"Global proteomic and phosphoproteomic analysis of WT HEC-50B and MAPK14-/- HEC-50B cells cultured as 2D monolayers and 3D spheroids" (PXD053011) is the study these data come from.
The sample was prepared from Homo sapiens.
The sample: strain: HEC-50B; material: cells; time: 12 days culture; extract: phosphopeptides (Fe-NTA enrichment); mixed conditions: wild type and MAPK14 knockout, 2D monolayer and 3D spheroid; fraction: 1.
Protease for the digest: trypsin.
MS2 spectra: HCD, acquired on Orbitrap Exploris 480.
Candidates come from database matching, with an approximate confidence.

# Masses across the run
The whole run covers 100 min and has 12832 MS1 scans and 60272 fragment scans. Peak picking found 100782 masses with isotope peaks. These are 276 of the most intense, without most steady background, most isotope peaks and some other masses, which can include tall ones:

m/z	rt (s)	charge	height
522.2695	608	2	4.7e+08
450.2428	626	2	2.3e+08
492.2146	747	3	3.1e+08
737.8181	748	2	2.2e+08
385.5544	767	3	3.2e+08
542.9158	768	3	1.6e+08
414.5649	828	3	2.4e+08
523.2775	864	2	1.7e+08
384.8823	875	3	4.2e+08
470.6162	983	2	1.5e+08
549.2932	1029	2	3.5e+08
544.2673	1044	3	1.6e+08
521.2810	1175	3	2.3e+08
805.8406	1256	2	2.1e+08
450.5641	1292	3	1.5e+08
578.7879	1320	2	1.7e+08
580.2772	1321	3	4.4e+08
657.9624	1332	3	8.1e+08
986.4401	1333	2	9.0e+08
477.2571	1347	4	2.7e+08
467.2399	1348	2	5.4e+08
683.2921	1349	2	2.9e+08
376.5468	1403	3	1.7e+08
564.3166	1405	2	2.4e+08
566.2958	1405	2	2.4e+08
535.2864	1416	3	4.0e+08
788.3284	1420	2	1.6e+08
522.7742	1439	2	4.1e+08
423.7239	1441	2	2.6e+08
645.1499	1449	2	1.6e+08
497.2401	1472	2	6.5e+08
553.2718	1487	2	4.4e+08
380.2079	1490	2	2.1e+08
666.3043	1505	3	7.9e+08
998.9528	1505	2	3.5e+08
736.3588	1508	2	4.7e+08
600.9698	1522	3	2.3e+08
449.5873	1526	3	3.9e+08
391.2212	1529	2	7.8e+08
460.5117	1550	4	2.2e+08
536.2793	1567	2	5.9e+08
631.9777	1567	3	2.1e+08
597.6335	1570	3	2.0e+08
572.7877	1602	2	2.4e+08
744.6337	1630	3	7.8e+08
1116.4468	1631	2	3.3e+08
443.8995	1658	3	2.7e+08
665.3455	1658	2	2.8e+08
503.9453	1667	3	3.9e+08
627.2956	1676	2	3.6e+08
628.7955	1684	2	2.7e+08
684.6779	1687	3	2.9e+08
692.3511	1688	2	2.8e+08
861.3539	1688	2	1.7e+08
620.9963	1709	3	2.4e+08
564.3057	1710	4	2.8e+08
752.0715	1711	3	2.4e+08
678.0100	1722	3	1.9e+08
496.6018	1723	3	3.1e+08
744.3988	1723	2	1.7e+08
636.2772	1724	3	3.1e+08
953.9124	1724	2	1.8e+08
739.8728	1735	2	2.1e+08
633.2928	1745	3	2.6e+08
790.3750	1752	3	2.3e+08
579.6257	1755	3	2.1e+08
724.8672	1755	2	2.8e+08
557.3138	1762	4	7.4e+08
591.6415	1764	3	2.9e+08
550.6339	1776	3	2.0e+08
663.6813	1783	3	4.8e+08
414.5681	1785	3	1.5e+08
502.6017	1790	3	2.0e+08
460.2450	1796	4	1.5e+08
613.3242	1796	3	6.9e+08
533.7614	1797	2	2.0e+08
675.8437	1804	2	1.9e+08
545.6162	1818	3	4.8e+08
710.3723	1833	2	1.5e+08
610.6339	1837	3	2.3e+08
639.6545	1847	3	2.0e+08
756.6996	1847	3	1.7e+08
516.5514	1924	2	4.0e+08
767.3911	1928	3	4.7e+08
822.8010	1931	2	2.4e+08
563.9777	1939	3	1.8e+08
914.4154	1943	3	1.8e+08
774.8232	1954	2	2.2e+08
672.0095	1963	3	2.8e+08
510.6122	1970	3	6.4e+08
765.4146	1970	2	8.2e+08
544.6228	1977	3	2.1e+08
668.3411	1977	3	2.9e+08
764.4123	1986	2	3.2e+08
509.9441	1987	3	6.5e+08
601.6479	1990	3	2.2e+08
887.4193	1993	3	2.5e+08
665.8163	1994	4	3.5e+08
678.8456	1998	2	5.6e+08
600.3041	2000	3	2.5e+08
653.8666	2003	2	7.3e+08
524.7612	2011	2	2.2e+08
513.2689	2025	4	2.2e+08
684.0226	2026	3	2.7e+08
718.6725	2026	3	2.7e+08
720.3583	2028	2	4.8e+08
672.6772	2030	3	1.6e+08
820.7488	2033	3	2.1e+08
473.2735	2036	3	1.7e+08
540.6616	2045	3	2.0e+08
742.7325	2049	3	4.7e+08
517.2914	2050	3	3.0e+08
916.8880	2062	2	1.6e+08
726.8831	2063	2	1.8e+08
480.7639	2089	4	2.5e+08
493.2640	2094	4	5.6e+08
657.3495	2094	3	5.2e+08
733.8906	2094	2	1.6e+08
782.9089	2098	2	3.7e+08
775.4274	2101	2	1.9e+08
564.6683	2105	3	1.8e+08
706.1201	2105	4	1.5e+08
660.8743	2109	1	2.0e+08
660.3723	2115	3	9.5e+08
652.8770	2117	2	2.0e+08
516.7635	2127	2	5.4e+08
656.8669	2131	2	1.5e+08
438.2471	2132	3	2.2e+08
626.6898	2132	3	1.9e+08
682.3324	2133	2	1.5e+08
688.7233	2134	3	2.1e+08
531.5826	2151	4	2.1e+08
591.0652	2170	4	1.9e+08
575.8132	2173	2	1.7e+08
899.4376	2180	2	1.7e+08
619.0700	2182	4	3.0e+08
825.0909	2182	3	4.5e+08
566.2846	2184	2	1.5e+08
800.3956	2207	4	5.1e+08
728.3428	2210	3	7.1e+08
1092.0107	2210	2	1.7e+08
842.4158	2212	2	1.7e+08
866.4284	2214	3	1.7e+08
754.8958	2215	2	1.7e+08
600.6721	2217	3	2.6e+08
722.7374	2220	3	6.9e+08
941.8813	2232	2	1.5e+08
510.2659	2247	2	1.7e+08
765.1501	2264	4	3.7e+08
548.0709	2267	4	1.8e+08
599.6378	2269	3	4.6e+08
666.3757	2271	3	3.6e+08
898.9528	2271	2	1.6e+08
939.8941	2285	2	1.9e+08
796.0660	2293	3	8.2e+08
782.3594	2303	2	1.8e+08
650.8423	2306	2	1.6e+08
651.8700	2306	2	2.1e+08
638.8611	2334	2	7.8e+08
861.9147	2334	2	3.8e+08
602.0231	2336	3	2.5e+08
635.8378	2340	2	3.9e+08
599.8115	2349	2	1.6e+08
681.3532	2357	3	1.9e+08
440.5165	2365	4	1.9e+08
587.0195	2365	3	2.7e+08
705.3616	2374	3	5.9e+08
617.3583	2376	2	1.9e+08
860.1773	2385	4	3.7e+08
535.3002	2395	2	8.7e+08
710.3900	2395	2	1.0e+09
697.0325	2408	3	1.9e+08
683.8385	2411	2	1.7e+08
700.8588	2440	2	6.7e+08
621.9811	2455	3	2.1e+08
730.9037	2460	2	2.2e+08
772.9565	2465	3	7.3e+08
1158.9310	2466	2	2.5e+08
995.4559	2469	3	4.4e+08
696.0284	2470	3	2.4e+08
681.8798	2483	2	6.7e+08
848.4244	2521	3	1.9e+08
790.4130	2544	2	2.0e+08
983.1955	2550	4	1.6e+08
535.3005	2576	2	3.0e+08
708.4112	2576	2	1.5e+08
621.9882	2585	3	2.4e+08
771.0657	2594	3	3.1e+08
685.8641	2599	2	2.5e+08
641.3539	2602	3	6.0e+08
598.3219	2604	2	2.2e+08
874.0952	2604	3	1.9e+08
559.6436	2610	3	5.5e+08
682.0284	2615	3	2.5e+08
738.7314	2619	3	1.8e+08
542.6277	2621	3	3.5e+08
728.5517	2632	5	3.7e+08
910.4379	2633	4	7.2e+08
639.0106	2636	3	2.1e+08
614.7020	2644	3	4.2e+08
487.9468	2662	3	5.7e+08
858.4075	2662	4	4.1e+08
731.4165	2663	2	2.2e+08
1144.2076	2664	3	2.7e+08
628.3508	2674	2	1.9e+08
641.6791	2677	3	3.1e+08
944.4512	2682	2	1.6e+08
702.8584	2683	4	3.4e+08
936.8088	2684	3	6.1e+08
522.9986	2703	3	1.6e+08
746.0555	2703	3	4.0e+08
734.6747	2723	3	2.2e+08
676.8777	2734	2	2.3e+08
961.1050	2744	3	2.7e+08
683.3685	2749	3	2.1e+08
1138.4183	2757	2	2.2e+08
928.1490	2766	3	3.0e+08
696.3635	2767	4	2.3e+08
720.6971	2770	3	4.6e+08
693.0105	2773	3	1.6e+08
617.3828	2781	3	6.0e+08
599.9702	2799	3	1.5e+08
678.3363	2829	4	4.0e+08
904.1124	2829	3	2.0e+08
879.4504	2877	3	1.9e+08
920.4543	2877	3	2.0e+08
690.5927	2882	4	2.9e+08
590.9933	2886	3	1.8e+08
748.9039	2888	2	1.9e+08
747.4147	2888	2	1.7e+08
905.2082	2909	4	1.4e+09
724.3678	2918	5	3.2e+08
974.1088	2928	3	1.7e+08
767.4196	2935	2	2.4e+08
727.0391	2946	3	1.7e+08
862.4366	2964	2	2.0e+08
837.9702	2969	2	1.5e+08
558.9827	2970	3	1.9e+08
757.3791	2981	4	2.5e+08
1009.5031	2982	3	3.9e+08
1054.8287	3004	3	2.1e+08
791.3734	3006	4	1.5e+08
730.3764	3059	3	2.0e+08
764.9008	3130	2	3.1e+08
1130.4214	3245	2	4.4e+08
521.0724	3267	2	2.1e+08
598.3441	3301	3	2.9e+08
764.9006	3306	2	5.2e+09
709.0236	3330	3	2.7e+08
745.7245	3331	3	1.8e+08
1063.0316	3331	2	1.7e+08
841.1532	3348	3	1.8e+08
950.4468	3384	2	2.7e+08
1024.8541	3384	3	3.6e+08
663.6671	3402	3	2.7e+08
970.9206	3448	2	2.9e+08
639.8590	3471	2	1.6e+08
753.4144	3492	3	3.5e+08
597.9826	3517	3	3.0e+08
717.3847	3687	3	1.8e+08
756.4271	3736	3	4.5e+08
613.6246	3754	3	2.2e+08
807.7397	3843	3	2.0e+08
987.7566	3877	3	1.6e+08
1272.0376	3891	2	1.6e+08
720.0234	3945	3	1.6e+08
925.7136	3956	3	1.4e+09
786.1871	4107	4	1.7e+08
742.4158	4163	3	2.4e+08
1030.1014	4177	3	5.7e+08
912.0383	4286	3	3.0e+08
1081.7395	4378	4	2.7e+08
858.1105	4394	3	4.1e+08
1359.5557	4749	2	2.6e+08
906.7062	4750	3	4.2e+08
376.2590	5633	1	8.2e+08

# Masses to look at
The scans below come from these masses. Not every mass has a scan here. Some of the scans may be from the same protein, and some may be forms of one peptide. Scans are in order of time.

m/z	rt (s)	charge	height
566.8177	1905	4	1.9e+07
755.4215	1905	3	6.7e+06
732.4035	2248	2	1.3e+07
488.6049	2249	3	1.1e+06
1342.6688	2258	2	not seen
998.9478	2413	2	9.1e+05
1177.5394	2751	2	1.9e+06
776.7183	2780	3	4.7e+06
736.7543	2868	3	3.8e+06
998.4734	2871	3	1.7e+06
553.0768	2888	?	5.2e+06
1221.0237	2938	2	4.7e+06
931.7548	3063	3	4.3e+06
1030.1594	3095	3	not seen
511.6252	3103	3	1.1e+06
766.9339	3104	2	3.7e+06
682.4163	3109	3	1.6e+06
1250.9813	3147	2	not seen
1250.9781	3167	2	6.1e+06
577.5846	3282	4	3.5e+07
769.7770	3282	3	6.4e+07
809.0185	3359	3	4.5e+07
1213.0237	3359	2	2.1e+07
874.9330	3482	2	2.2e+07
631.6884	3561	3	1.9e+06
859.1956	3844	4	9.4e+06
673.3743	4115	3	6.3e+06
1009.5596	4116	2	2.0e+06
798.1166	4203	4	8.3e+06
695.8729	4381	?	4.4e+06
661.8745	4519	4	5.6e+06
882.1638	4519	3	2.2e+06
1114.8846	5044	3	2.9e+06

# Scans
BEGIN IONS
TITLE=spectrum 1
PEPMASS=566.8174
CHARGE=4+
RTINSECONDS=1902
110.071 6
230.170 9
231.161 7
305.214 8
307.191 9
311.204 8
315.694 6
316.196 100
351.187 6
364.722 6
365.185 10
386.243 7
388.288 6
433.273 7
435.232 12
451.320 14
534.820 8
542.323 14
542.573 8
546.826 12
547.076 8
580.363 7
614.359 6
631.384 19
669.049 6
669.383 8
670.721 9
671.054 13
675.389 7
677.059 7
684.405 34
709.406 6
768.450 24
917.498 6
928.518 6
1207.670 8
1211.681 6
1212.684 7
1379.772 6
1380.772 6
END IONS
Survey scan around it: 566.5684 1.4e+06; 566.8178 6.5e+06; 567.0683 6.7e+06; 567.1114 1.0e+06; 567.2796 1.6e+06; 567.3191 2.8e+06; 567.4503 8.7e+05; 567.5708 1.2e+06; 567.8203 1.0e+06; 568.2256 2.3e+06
Top hit: [TMTpro]-RST[Phospho]PAPK[TMTpro]EEEK[TMTpro] 90% or [TMTpro]-RS[Phospho]TPAPK[TMTpro]EEEK[TMTpro] 5%
The peaks do not settle the modification site.
Source protein: E3 ubiquitin-protein ligase UBR5 (UBR5, O95071)
Peak identities (first sequence): {"b1^2+": 231.161, "tag ion": 305.214, "b3-H3PO4^2+": 316.196, "b4-H3PO4^2+": 364.722, "b3^2+": 365.185, "y1": 451.320, "parent-H3PO4^4+": 542.323, "parent-H3PO4^4+ isotope": 542.573, "y2": 580.363, "b3-H3PO4": 631.384, "y6^2+": 684.405, "y3": 709.406, "y8^2+": 768.450}

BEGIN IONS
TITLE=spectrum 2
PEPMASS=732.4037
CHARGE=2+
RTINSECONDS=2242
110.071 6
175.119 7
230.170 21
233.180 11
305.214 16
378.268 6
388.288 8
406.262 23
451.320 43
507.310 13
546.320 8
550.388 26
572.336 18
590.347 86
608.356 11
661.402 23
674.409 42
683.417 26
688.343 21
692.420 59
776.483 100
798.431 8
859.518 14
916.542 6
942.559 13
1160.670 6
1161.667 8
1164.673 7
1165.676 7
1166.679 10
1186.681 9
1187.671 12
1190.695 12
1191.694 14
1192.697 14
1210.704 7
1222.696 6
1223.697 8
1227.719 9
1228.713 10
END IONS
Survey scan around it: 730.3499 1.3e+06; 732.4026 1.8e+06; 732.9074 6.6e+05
Top hit: [TMTpro]-TTT[Phospho]PEVK[TMTpro] 99%
Source protein: Microtubule-associated protein 1B (MAP1B, P46821)
Peak identities: {"tag ion": 305.214, "a1": 378.268, "b1": 406.262, "y1": 451.320, "b2": 507.310, "y2": 550.388, "b3-H3PO4": 590.347, "parent-H3PO4^2+": 683.417, "y4": 776.483, "y5-H3PO4": 859.518}

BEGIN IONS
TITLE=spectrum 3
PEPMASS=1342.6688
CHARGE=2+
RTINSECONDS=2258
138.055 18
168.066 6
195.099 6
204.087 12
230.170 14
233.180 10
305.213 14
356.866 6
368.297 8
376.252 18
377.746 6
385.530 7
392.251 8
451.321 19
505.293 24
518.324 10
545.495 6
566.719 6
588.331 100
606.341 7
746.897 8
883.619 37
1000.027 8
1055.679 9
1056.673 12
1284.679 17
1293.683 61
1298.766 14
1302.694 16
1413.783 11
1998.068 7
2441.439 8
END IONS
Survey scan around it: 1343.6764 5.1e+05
Top hit: [TMTpro]-AETPT[Phospho]AAEDDNEGDK[TMTpro]K[TMTpro] picked at isotope +1 55% or [TMTpro]-AET[Phospho]PTAAEDDNEGDK[TMTpro]K[TMTpro] picked at isotope +1 40%
The peaks do not settle the modification site.
Source protein: Eukaryotic translation initiation factor 5B (EIF5B, O60841)
Peak identities (first sequence): {"tag ion": 305.213, "b1": 376.252, "y1": 451.321, "b2": 505.293, "b3-H2O": 588.331, "b3": 606.341, "y2": 883.619, "y4": 1055.679, "y6": 1298.766, "y7": 1413.783}

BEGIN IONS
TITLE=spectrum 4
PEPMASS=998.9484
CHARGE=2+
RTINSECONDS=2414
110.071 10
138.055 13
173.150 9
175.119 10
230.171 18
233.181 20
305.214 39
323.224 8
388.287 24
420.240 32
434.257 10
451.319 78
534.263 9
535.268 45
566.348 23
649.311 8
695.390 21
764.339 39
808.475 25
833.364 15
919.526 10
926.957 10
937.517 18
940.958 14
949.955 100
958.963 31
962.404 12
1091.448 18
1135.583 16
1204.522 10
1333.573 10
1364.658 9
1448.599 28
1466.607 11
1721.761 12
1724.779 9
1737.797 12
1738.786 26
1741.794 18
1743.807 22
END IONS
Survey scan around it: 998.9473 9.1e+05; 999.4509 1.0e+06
Top hit: [TMTpro]-DDNDS[Phospho]EELEDK[TMTpro] 99%
Source protein: Eukaryotic translation initiation factor 5B (EIF5B, O60841)
Peak identities: {"tag ion": 305.214, "b1": 420.240, "y1": 451.319, "b2": 535.268, "y2": 566.348, "b3": 649.311, "y3": 695.390, "b4": 764.339, "y4": 808.475, "b5-H3PO4": 833.364, "y5": 937.517, "parent-H3PO4^2+": 949.955, "b6-H3PO4": 962.404, "b7-H3PO4": 1091.448, "y7-H3PO4": 1135.583, "b8-H3PO4": 1204.522, "b9-H3PO4": 1333.573, "y9-H3PO4": 1364.658, "b10-H3PO4": 1448.599}

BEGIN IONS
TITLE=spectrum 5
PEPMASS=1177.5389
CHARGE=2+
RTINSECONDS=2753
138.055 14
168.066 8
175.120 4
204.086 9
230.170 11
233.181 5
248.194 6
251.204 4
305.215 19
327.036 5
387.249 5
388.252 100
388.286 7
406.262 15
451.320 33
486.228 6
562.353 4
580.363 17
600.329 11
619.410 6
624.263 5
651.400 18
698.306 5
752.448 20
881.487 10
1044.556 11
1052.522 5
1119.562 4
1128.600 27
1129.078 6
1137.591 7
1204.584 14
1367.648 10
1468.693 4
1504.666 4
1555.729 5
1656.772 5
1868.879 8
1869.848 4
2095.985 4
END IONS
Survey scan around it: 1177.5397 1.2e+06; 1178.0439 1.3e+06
Top hit: [TMTpro]-T[Phospho]PDTSTYC[Carbamidomethyl]YETAEK[TMTpro] 99%
Source protein: Microtubule-associated protein 1B (MAP1B, P46821)
Peak identities: {"tag ion": 305.215, "y1": 451.320, "b1": 486.228, "y2-H2O": 562.353, "y2": 580.363, "b3-H3PO4": 600.329, "y3": 651.400, "b3": 698.306, "y4": 752.448, "y5": 881.487, "y6": 1044.556, "b7-H3PO4": 1052.522, "y7": 1204.584, "y8": 1367.648, "y9": 1468.693, "b10-H3PO4": 1504.666, "y10": 1555.729, "y11": 1656.772}

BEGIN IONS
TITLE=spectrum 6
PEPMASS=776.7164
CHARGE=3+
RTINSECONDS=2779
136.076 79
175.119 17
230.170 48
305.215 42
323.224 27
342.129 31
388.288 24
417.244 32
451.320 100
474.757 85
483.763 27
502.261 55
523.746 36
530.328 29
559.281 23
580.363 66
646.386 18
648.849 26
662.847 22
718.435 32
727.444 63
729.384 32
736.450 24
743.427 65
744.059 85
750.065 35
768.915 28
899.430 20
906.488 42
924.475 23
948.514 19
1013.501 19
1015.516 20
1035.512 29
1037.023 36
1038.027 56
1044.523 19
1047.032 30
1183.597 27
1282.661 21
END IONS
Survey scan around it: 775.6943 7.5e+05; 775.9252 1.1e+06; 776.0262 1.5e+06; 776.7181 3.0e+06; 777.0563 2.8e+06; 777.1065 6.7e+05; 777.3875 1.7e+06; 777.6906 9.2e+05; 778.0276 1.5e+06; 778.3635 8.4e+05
Top hit: [TMTpro]-TTRTS[Phospho]DVGGYYYEK[TMTpro] 65% or [TMTpro]-TTRT[Phospho]SDVGGYYYEK[TMTpro] 20% or [TMTpro]-T[Phospho]TRTSDVGGYYYEK[TMTpro] 10% or [TMTpro]-TT[Phospho]RTSDVGGYYYEK[TMTpro] 5%
The peaks do not settle the modification site.
Source protein: Microtubule-associated protein 1B (MAP1B, P46821)
Peak identities (first sequence): {"immonium Y": 136.076, "tag ion": 305.215, "b5-H3PO4^2+": 417.244, "y1": 451.320, "b6-H3PO4^2+": 474.757, "b6^2+": 523.746, "y2": 580.363, "b3-NH3": 646.386, "b10-H3PO4^2+": 662.847, "y3": 743.427, "parent-H3PO4^3+": 744.059, "y4": 906.488, "b6-H3PO4": 948.514, "y7": 1183.597, "y8": 1282.661}

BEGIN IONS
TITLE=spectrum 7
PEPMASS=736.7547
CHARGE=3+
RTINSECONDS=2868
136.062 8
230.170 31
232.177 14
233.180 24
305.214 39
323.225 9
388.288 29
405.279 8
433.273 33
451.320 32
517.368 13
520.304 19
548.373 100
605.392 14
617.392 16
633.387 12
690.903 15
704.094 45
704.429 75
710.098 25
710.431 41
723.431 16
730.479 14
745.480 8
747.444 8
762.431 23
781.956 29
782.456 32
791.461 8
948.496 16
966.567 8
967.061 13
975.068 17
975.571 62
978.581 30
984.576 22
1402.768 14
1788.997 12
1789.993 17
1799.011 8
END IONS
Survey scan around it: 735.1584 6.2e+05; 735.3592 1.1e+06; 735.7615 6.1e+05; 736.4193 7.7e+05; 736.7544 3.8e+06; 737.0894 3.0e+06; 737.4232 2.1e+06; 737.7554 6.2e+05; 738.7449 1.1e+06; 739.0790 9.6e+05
Top hit: [TMTpro]-QSLEGEK[TMTpro]LS[Phospho]PK[TMTpro] 99%
Source protein: Microtubule-associated protein 1B (MAP1B, P46821)
Peak identities: {"tag ion": 305.214, "a1": 405.279, "b1": 433.273, "y1": 451.320, "b2": 520.304, "y2": 548.373, "a3": 605.392, "y3-H3PO4": 617.392, "b3": 633.387, "b7^2+": 690.903, "parent-H3PO4^3+": 704.094, "parent-H3PO4^3+ isotope": 704.429, "y4-H3PO4": 730.479, "b8^2+": 747.444, "b4": 762.431, "b9-H3PO4^2+": 781.956, "b9-H3PO4^2+ isotope": 782.456, "b6": 948.496}

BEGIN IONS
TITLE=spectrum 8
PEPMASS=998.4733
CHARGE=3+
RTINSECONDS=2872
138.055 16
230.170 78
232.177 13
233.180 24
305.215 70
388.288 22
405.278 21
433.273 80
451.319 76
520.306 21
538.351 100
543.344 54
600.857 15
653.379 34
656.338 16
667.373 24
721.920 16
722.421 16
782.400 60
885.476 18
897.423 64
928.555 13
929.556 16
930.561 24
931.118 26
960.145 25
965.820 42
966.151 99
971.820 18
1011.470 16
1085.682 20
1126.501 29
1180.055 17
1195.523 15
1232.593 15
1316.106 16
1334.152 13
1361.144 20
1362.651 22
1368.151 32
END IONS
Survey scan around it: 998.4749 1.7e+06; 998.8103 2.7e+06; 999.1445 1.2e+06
Top hit: [TMTpro]-QSFDDNDS[Phospho]EELEDK[TMTpro]DSK[TMTpro] 99%
Source protein: Eukaryotic translation initiation factor 5B (EIF5B, O60841)
Peak identities: {"tag ion": 305.215, "a1": 405.278, "b1": 433.273, "y1": 451.319, "b2": 520.306, "y2": 538.351, "y4^2+": 543.344, "y5^2+": 600.857, "y3": 653.379, "b3": 667.373, "y7^2+": 721.920, "y7^2+ isotope": 722.421, "b4": 782.400, "y10-H3PO4^2+": 885.476, "b5": 897.423, "parent-H3PO4^3+": 965.820, "parent-H3PO4^3+ isotope": 966.151, "b6": 1011.470, "y4": 1085.682, "b7": 1126.501, "b8-H3PO4": 1195.523}

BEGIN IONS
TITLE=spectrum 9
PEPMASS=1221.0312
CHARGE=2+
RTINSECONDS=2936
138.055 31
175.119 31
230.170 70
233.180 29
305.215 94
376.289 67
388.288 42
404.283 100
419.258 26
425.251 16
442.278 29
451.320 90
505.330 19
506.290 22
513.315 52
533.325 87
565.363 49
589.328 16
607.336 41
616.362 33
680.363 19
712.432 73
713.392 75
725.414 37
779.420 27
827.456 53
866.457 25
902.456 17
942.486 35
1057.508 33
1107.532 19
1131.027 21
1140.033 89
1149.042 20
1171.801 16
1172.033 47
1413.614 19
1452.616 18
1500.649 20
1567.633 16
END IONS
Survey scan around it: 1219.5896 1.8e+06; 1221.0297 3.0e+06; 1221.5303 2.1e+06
Top hit: [TMTpro]-VEM[Oxidation]YSGS[Phospho]DDDDDFNK[TMTpro] 60% or [TMTpro]-VEM[Oxidation]YS[Phospho]GSDDDDDFNK[TMTpro] 30%
The peaks do not settle the modification site.
Source protein: Eukaryotic translation initiation factor 5B (EIF5B, O60841)
Peak identities (first sequence): {"tag ion": 305.215, "a1": 376.289, "b1": 404.283, "y1": 451.320, "a2": 505.330, "b2": 533.325, "y2": 565.363, "b3-CH4SO": 616.362, "b3": 680.363, "y3": 712.432, "y4": 827.456, "b5-CH4SO": 866.457, "y5": 942.486, "y6": 1057.508, "parent-H3PO4^2+": 1172.033, "y10-H3PO4": 1413.614, "y11-H3PO4": 1500.649}

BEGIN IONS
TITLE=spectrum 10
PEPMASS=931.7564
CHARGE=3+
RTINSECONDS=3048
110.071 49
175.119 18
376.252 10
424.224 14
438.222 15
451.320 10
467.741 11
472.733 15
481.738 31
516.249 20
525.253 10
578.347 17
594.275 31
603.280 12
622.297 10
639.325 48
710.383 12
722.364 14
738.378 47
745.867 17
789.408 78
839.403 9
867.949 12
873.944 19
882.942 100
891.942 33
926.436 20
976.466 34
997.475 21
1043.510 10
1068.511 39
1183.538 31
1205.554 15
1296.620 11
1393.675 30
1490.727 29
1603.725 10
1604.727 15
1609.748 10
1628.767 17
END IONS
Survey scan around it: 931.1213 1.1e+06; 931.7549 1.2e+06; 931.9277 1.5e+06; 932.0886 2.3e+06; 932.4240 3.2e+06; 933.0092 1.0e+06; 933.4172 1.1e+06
Top hit: [TMTpro]-TATC[Carbamidomethyl]HSSSS[Phospho]PPIDAASAEPYGFR 55% or [TMTpro]-TATC[Carbamidomethyl]HS[Phospho]SSSPPIDAASAEPYGFR 20% or [TMTpro]-TATC[Carbamidomethyl]HSS[Phospho]SSPPIDAASAEPYGFR 15% or [TMTpro]-TATC[Carbamidomethyl]HSSS[Phospho]SPPIDAASAEPYGFR 10%
The peaks do not settle the modification site.
Source protein: Microtubule-associated protein 1B (MAP1B, P46821)
Peak identities (first sequence): {"immonium H": 110.071, "y1": 175.119, "b5^2+": 438.222, "b6-H2O^2+": 472.733, "b6^2+": 481.738, "b7-H2O^2+": 516.249, "b7^2+": 525.253, "b3": 578.347, "b9-H3PO4^2+": 603.280, "y5-NH3": 622.297, "y5": 639.325, "a4": 710.383, "b4": 738.378, "y14^2+": 745.867, "y7": 839.403, "y8": 926.436, "y9": 997.475, "y10": 1068.511, "y11": 1183.538, "b9-H3PO4": 1205.554, "y12": 1296.620, "y13": 1393.675, "y14": 1490.727}

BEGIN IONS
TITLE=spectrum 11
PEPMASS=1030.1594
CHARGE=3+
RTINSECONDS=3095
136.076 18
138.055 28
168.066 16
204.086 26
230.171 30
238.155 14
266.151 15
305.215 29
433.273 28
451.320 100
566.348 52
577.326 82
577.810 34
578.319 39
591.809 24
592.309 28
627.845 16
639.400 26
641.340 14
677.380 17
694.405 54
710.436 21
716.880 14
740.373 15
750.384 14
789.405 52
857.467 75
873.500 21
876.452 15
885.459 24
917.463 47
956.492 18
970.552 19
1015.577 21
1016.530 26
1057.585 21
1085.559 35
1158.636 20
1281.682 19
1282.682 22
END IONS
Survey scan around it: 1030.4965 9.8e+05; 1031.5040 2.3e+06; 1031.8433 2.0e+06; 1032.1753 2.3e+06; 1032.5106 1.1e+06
Top hit: [TMTpro]-QGSPDQVS[Phospho]PVSEM[Oxidation]TSTSLYQDK[TMTpro] 99%
Source protein: Microtubule-associated protein 1B (MAP1B, P46821)
Peak identities: {"immonium Y": 136.076, "tag ion": 305.215, "b1": 433.273, "y1": 451.320, "y2": 566.348, "b3": 577.326, "y3-NH3": 677.380, "y3": 694.405, "b5": 789.405, "y4": 857.467, "b6": 917.463, "y5": 970.552, "b7": 1016.530, "y6": 1057.585, "b8-H3PO4": 1085.559, "y7": 1158.636, "b10-H3PO4": 1281.682, "b10-H3PO4 isotope": 1282.682}

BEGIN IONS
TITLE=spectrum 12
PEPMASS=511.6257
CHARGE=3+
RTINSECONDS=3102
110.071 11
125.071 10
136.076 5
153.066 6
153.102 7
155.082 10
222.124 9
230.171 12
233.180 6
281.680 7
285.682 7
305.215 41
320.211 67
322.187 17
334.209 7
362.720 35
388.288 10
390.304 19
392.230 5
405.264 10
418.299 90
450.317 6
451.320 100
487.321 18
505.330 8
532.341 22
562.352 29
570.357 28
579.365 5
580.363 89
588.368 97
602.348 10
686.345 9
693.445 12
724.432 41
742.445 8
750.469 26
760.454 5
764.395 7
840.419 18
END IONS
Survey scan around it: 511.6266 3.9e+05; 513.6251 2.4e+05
Top hit: [TMTpro]-LST[Phospho]PGLEK[TMTpro] 90% or [TMTpro]-LS[Phospho]TPGLEK[TMTpro] 5%
The peaks do not settle the modification site.
Source protein: Microtubule-associated protein 1B (MAP1B, P46821)
Peak identities (first sequence): {"internal PG": 155.082, "y2-H2O^2+": 281.680, "tag ion": 305.215, "a1": 390.304, "b1": 418.299, "y1": 451.320, "b2-H2O": 487.321, "b2": 505.330, "y2-H2O": 562.352, "y2": 580.363, "b3-H3PO4": 588.368, "b3": 686.345, "y3": 693.445, "b5-H3PO4": 742.445, "y4": 750.469, "b5": 840.419}

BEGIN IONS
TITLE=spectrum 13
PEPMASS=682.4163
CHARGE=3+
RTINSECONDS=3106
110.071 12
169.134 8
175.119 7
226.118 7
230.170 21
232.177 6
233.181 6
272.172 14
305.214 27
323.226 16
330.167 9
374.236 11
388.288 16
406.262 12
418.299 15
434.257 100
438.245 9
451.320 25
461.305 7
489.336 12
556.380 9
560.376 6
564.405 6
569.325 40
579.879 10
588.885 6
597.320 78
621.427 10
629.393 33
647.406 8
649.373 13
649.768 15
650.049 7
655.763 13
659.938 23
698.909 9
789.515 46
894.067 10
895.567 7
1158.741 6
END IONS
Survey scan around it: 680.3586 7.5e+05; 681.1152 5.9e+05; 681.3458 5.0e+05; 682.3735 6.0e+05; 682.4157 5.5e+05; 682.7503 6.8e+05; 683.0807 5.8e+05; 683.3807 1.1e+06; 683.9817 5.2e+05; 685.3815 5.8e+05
Top hit: [TMTpro]-LAAS[Phospho]PK[TMTpro]PAGLK[TMTpro] 99%
Source protein: Microtubule-associated protein 1B (MAP1B, P46821)
Peak identities: {"internal PAG": 226.118, "tag ion": 305.214, "b1": 418.299, "y1": 451.320, "b2": 489.336, "b3": 560.376, "y2": 564.405, "b6-H3PO4^2+": 579.879, "y3": 621.427, "b4-H3PO4": 629.393, "y7^2+": 659.938, "y5": 789.515, "b6-H3PO4": 1158.741}

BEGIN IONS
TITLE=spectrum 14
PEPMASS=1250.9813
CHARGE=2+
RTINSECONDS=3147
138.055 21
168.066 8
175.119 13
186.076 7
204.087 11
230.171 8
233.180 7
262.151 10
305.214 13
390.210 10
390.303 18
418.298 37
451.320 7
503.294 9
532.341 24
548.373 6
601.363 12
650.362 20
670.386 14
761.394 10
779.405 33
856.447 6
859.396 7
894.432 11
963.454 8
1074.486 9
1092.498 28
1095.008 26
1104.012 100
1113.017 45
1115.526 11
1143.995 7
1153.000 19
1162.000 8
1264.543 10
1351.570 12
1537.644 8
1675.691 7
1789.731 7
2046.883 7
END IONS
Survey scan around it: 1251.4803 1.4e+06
Top hit: [TMTpro]-INS[Phospho]S[Phospho]GESGDES[Phospho]DEFLQSR 98%
Source protein: Eukaryotic translation initiation factor 5B (EIF5B, O60841)
Peak identities: {"y1": 175.119, "y2": 262.151, "tag ion": 305.214, "y3": 390.210, "a1": 390.303, "b1": 418.298, "y4": 503.294, "b2": 532.341, "b3-H3PO4": 601.363, "y5": 650.362, "y6-H2O": 761.394, "y6": 779.405, "y7": 894.432, "y8-H3PO4": 963.454, "y9-H3PO4": 1092.498, "y11-H3PO4": 1264.543, "y12-H3PO4": 1351.570, "y14-H3PO4": 1537.644}

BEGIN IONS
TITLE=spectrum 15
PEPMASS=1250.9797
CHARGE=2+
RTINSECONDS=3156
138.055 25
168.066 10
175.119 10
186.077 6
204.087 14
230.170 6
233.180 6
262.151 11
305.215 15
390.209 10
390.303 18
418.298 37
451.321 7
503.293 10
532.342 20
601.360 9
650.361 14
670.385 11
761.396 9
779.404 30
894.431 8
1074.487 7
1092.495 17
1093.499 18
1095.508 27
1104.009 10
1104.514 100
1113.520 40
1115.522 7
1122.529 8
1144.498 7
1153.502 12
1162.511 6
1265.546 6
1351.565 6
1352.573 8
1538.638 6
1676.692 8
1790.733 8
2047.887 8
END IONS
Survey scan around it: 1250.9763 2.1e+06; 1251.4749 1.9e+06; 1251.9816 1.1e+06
Same precursor as scan 14 and at about the same time. Recurring here: that scan's b2, y1, y2, y3, y4, y5, y6 and y7.
Top hit: [TMTpro]-INS[Phospho]S[Phospho]GESGDES[Phospho]DEFLQSR 75% or [TMTpro]-INS[Phospho]S[Phospho]GES[Phospho]GDESDEFLQSR 15% or [TMTpro]-INS[Phospho]SGES[Phospho]GDES[Phospho]DEFLQSR 10%
The peaks do not settle the modification site.
Source protein: Eukaryotic translation initiation factor 5B (EIF5B, O60841)
Peak identities (first sequence): {"y1": 175.119, "y2": 262.151, "tag ion": 305.215, "y3": 390.209, "a1": 390.303, "b1": 418.298, "y4": 503.293, "b2": 532.342, "b3-H3PO4": 601.360, "y5": 650.361, "y6-H2O": 761.396, "y6": 779.404, "y7": 894.431, "y9-H3PO4": 1092.495, "y9-H3PO4 isotope": 1093.499, "y12-H3PO4": 1351.565, "y12-H3PO4 isotope": 1352.573}

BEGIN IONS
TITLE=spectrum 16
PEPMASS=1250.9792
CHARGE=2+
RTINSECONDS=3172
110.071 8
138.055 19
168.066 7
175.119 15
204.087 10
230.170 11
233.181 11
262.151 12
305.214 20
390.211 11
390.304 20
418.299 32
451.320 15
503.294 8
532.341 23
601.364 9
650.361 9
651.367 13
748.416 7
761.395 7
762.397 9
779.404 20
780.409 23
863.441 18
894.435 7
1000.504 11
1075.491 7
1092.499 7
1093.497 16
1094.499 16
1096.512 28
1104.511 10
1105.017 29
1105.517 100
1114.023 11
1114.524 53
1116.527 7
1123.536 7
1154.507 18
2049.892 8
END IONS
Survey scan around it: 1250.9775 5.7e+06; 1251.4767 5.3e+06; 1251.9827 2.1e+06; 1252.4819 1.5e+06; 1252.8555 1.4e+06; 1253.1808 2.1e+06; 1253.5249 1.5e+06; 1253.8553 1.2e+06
Top hit: [TMTpro]-INS[Phospho]S[Phospho]GESGDES[Phospho]DEFLQSR 35% or [TMTpro]-INS[Phospho]SGES[Phospho]GDES[Phospho]DEFLQSR 35% or [TMTpro]-INS[Phospho]S[Phospho]GES[Phospho]GDESDEFLQSR 15% or [TMTpro]-INSS[Phospho]GES[Phospho]GDES[Phospho]DEFLQSR 10%
The peaks do not settle the modification site.
Source protein: Eukaryotic translation initiation factor 5B (EIF5B, O60841)
Peak identities (first sequence): {"y1": 175.119, "y2": 262.151, "tag ion": 305.214, "y3": 390.211, "a1": 390.304, "b1": 418.299, "y4": 503.294, "b2": 532.341, "b3-H3PO4": 601.364, "y5": 650.361, "y6-H2O": 761.395, "y6": 779.404, "y7": 894.435, "y9-H3PO4": 1092.499}

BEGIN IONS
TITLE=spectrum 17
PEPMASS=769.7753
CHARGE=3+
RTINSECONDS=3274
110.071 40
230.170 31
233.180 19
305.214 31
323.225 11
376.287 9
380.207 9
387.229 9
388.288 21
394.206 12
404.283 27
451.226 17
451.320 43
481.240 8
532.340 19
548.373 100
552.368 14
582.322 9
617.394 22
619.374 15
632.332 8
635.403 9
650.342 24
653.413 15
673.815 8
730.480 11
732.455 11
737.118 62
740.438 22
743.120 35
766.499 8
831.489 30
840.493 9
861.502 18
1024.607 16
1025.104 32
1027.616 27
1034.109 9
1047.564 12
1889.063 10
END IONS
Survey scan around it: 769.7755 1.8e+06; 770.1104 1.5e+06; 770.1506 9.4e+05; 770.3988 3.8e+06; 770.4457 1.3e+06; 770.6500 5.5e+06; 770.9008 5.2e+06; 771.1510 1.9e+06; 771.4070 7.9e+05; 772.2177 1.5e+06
Relative to scan 7, the neutral mass is about 99.06 Da heavier. Shared peaks include that scan's y1 and y2. Moved by the same mass: scan 7's b1 to 532.340 (b2 here), b2 to 619.374 (b3 here), b3 to 732.455 (b4 here), b4 to 861.502 (b5 here), b6 to 1047.564 (b7 here).
Top hit: [TMTpro]-VQSLEGEK[TMTpro]LS[Phospho]PK[TMTpro] 99%
Source protein: Microtubule-associated protein 1B (MAP1B, P46821)
Peak identities: {"tag ion": 305.214, "a1": 376.287, "b1": 404.283, "y1": 451.320, "b2": 532.340, "y2": 548.373, "y3-H3PO4": 617.394, "b3": 619.374, "y4-H3PO4": 730.480, "b4": 732.455, "parent-H3PO4^3+": 737.118, "b8^2+": 740.438, "b10-H3PO4^2+": 831.489, "b5": 861.502, "b7": 1047.564}

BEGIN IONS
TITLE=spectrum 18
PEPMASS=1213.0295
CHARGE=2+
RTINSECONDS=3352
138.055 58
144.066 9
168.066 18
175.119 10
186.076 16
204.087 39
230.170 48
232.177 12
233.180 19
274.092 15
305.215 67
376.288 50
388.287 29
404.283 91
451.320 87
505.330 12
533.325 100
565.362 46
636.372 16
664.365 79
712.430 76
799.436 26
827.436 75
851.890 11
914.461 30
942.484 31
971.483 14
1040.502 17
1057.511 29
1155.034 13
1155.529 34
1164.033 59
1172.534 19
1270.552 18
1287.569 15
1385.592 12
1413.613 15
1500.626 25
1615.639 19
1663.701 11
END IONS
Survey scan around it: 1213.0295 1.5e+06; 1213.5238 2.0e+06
Top hit: [TMTpro]-VEMYSGS[Phospho]DDDDDFNK[TMTpro] 99%
Source protein: Eukaryotic translation initiation factor 5B (EIF5B, O60841)
Peak identities: {"tag ion": 305.215, "a1": 376.288, "b1": 404.283, "y1": 451.320, "a2": 505.330, "b2": 533.325, "y2": 565.362, "a3": 636.372, "b3": 664.365, "y3": 712.430, "a4": 799.436, "b4": 827.436, "b5": 914.461, "y5": 942.484, "b6": 971.483, "b7-H3PO4": 1040.502, "y6": 1057.511, "b8-H3PO4": 1155.529, "parent-H3PO4^2+": 1164.033, "y7": 1172.534, "b9-H3PO4": 1270.552, "y8": 1287.569, "b10-H3PO4": 1385.592, "y10-H3PO4": 1413.613, "b12-H3PO4": 1615.639, "y12-H3PO4": 1663.701}

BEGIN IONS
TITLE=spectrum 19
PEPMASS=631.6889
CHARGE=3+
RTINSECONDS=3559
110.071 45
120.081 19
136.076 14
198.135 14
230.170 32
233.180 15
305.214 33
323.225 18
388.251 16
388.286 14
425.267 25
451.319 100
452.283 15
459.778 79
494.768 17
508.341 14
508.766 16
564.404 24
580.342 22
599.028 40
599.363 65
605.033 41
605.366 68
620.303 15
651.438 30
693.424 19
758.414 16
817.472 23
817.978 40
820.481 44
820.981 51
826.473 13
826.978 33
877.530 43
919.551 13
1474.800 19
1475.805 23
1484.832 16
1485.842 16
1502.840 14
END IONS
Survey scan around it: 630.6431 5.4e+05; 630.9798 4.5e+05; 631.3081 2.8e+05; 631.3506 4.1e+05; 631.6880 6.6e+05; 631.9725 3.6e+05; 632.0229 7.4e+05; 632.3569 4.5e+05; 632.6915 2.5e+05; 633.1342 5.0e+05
Top hit: [TMTpro]-FQLRS[Phospho]PESLK[TMTpro] 99%
Source protein: E3 ubiquitin-protein ligase UBR5 (UBR5, O95071)
Peak identities: {"immonium F": 120.081, "tag ion": 305.214, "b4^2+": 425.267, "y1": 451.319, "b1": 452.283, "b5-H3PO4^2+": 459.778, "b5^2+": 508.766, "y2": 564.404, "b2": 580.342, "parent-H3PO4^3+": 599.028, "parent-H3PO4^3+ isotope": 599.363, "y3": 651.438, "b3": 693.424, "y5": 877.530}

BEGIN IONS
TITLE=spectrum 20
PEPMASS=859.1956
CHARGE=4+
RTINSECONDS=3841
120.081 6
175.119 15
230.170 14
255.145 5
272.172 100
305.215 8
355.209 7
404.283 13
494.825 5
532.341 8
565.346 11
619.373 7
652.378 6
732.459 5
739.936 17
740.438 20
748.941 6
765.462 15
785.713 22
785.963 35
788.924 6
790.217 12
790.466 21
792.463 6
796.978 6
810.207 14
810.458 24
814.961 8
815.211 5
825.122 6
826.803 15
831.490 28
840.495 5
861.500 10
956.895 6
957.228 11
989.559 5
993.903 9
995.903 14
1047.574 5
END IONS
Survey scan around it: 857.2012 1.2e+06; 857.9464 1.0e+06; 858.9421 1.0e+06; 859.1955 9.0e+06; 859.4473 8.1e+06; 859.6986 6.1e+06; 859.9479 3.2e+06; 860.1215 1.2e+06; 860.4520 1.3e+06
Against scan 17, the neutral mass is about 1126.45 Da heavier. Shared peaks include scan 17's b1, b2, b3, b4, b5 and b8^2+.
Top hit: [TMTpro]-VQSLEGEK[TMTpro]LS[Phospho]PK[TMTpro]S[Phospho]DISPLT[Phospho]PR 95%
Source protein: Microtubule-associated protein 1B (MAP1B, P46821)
Peak identities: {"y1": 175.119, "y2-NH3": 255.145, "y2": 272.172, "tag ion": 305.215, "y3-H3PO4": 355.209, "b1": 404.283, "b2": 532.341, "y5-H3PO4": 565.346, "b3": 619.373, "y6-H3PO4": 652.378, "b4": 732.459, "b8^2+": 740.438, "y7-H3PO4": 765.462, "y11-H3PO4^2+": 788.924, "b9^2+": 796.978, "b10-H3PO4^2+": 831.490, "b5": 861.500}

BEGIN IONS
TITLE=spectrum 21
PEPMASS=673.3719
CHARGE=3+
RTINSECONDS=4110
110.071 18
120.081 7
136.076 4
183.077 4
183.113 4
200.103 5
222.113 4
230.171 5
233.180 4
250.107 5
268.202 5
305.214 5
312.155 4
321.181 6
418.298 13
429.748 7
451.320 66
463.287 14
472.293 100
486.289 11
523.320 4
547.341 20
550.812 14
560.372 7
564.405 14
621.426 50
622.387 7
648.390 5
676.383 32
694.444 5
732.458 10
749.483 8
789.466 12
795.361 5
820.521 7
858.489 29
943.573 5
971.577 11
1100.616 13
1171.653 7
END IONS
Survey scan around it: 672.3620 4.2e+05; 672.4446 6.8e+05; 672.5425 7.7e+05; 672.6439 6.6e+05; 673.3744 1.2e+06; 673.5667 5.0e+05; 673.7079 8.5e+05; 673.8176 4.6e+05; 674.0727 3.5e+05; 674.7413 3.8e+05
Top hit: [TMTpro]-LEELS[Phospho]LEAQGIK[TMTpro] 99%
Source protein: Eukaryotic translation initiation factor 5B (EIF5B, O60841)
Peak identities: {"internal AQ": 200.103, "tag ion": 305.214, "b1": 418.298, "y1": 451.320, "b2": 547.341, "y2": 564.405, "y3": 621.426, "a3": 648.390, "b3": 676.383, "y4-NH3": 732.458, "y4": 749.483, "b4": 789.466, "y5": 820.521, "b5-H3PO4": 858.489, "b6-H3PO4": 971.577, "b7-H3PO4": 1100.616, "b8-H3PO4": 1171.653}

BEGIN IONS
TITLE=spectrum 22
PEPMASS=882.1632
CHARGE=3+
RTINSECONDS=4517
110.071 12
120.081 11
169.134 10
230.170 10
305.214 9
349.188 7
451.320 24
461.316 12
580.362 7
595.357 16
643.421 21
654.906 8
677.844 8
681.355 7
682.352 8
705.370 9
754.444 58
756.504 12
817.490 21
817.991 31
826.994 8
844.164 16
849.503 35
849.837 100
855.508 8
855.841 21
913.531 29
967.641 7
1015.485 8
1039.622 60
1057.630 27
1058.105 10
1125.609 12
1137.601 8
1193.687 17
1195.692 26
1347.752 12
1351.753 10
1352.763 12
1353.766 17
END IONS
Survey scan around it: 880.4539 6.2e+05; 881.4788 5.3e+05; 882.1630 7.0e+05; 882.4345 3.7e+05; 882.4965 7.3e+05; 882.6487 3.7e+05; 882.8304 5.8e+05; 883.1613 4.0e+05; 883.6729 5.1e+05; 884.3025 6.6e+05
Top hit: [TMTpro]-RLS[Phospho]LPADIRIPDGYLEK[TMTpro] 99%
Source protein: Cyclin-dependent kinase 17 (CDK17, Q00537)
Peak identities: {"tag ion": 305.214, "y1": 451.320, "b1": 461.316, "y2": 580.362, "b3-H3PO4": 643.421, "b9-H3PO4^2+": 654.906, "y10^2+": 754.444, "b4-H3PO4": 756.504, "b12-H3PO4^2+": 817.490, "b12-H3PO4^2+ isotope": 817.991, "parent-H3PO4^3+": 849.503, "parent-H3PO4^3+ isotope": 849.837, "y5": 913.531, "b7-H3PO4": 1039.622, "y7": 1125.609, "b7": 1137.601}

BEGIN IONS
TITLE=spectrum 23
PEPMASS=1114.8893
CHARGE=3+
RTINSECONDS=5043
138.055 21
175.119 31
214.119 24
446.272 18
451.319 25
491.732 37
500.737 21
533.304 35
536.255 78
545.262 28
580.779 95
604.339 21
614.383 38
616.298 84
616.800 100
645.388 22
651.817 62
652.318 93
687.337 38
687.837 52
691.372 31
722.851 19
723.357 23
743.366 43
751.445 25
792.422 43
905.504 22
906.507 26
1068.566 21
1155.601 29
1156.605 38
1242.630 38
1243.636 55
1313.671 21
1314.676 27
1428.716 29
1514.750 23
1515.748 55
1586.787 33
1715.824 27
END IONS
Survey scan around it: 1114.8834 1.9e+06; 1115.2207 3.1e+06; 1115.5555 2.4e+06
Top hit: [TMTpro]-S[Phospho]GTISTSAAAAAAALEASNASSYLTSASSLAR 60% or [TMTpro]-SGT[Phospho]ISTSAAAAAAALEASNASSYLTSASSLAR 25%
The peaks do not settle the modification site.
Source protein: E3 ubiquitin-protein ligase UBR5 (UBR5, O95071), if the peptide is right
Peak identities (first sequence): {"y1": 175.119, "internal AAA": 214.119, "y4": 446.272, "y5": 533.304, "y6": 604.339, "b4-H3PO4": 645.388, "y7": 691.372, "b4": 743.366, "y8": 792.422, "y9": 905.504, "y10": 1068.566, "y11": 1155.601, "y11 isotope": 1156.605, "y12": 1242.630, "y12 isotope": 1243.636, "y13": 1313.671, "y13 isotope": 1314.676, "y15": 1514.750, "b14": 1515.748}

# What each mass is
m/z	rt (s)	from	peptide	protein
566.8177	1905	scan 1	[TMTpro]-RST[Phospho]PAPK[TMTpro]EEEK[TMTpro] (site uncertain)	UBR5
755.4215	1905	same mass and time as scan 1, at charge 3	[TMTpro]-RST[Phospho]PAPK[TMTpro]EEEK[TMTpro] (site uncertain)	UBR5
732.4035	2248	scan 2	[TMTpro]-TTT[Phospho]PEVK[TMTpro]	MAP1B
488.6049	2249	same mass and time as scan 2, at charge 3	[TMTpro]-TTT[Phospho]PEVK[TMTpro]	MAP1B
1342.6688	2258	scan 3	[TMTpro]-AETPT[Phospho]AAEDDNEGDK[TMTpro]K[TMTpro] picked at isotope +1 (site uncertain)	EIF5B
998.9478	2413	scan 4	[TMTpro]-DDNDS[Phospho]EELEDK[TMTpro]	EIF5B
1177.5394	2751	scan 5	[TMTpro]-T[Phospho]PDTSTYC[Carbamidomethyl]YETAEK[TMTpro]	MAP1B
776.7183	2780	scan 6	[TMTpro]-TTRTS[Phospho]DVGGYYYEK[TMTpro] (site uncertain)	MAP1B
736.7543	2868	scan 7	[TMTpro]-QSLEGEK[TMTpro]LS[Phospho]PK[TMTpro]	MAP1B
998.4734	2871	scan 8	[TMTpro]-QSFDDNDS[Phospho]EELEDK[TMTpro]DSK[TMTpro]	EIF5B
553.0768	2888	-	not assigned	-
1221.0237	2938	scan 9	[TMTpro]-VEM[Oxidation]YSGS[Phospho]DDDDDFNK[TMTpro] (site uncertain)	EIF5B
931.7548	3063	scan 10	[TMTpro]-TATC[Carbamidomethyl]HSSSS[Phospho]PPIDAASAEPYGFR (site uncertain)	MAP1B
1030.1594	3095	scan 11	[TMTpro]-QGSPDQVS[Phospho]PVSEM[Oxidation]TSTSLYQDK[TMTpro]	MAP1B
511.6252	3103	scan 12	[TMTpro]-LST[Phospho]PGLEK[TMTpro] (site uncertain)	MAP1B
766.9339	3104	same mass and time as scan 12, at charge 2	[TMTpro]-LST[Phospho]PGLEK[TMTpro] (site uncertain)	MAP1B
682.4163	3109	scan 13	[TMTpro]-LAAS[Phospho]PK[TMTpro]PAGLK[TMTpro]	MAP1B
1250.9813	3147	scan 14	[TMTpro]-INS[Phospho]S[Phospho]GESGDES[Phospho]DEFLQSR	EIF5B
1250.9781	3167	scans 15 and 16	[TMTpro]-INS[Phospho]S[Phospho]GESGDES[Phospho]DEFLQSR (site uncertain)	EIF5B
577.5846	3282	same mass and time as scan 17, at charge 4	[TMTpro]-VQSLEGEK[TMTpro]LS[Phospho]PK[TMTpro]	MAP1B
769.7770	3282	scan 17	[TMTpro]-VQSLEGEK[TMTpro]LS[Phospho]PK[TMTpro]	MAP1B
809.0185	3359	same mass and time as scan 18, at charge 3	[TMTpro]-VEMYSGS[Phospho]DDDDDFNK[TMTpro]	EIF5B
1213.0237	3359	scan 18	[TMTpro]-VEMYSGS[Phospho]DDDDDFNK[TMTpro]	EIF5B
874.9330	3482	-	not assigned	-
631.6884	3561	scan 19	[TMTpro]-FQLRS[Phospho]PESLK[TMTpro]	UBR5
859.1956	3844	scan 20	[TMTpro]-VQSLEGEK[TMTpro]LS[Phospho]PK[TMTpro]S[Phospho]DISPLT[Phospho]PR	MAP1B
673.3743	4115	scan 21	[TMTpro]-LEELS[Phospho]LEAQGIK[TMTpro]	EIF5B
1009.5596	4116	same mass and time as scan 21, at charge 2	[TMTpro]-LEELS[Phospho]LEAQGIK[TMTpro]	EIF5B
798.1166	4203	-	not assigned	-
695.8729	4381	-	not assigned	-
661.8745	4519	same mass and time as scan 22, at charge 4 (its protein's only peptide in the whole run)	[TMTpro]-RLS[Phospho]LPADIRIPDGYLEK[TMTpro]	CDK17 (rests on one peptide)
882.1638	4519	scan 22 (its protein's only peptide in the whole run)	[TMTpro]-RLS[Phospho]LPADIRIPDGYLEK[TMTpro]	CDK17 (rests on one peptide)
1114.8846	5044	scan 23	[TMTpro]-S[Phospho]GTISTSAAAAAAALEASNASSYLTSASSLAR (uncertain)	UBR5, if the peptide is right

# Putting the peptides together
- Scans 1 and 19: 2 peptides of E3 ubiquitin-protein ligase UBR5 (UBR5, O95071). These scans cover residues 574-583 and 635-645 of its 2799 residues. Scan 23 may belong here too.
- Scans 2, 5, 6, 7, 10, 11, 12, 13, 17 and 20: 10 peptides of Microtubule-associated protein 1B (MAP1B, P46821). These scans cover residues 1436-1457, 1770-1790, 1811-1833, 1851-1858, 1895-1908, 2034-2047, 2268-2278 and 2303-2309 of its 2468 residues.
- Scans 3, 4, 8, 9, 14, 15, 16, 18 and 21: 6 peptides of Eukaryotic translation initiation factor 5B (EIF5B, O60841). These scans cover residues 62-73, 106-122, 131-145, 180-197 and 299-314 of its 1220 residues.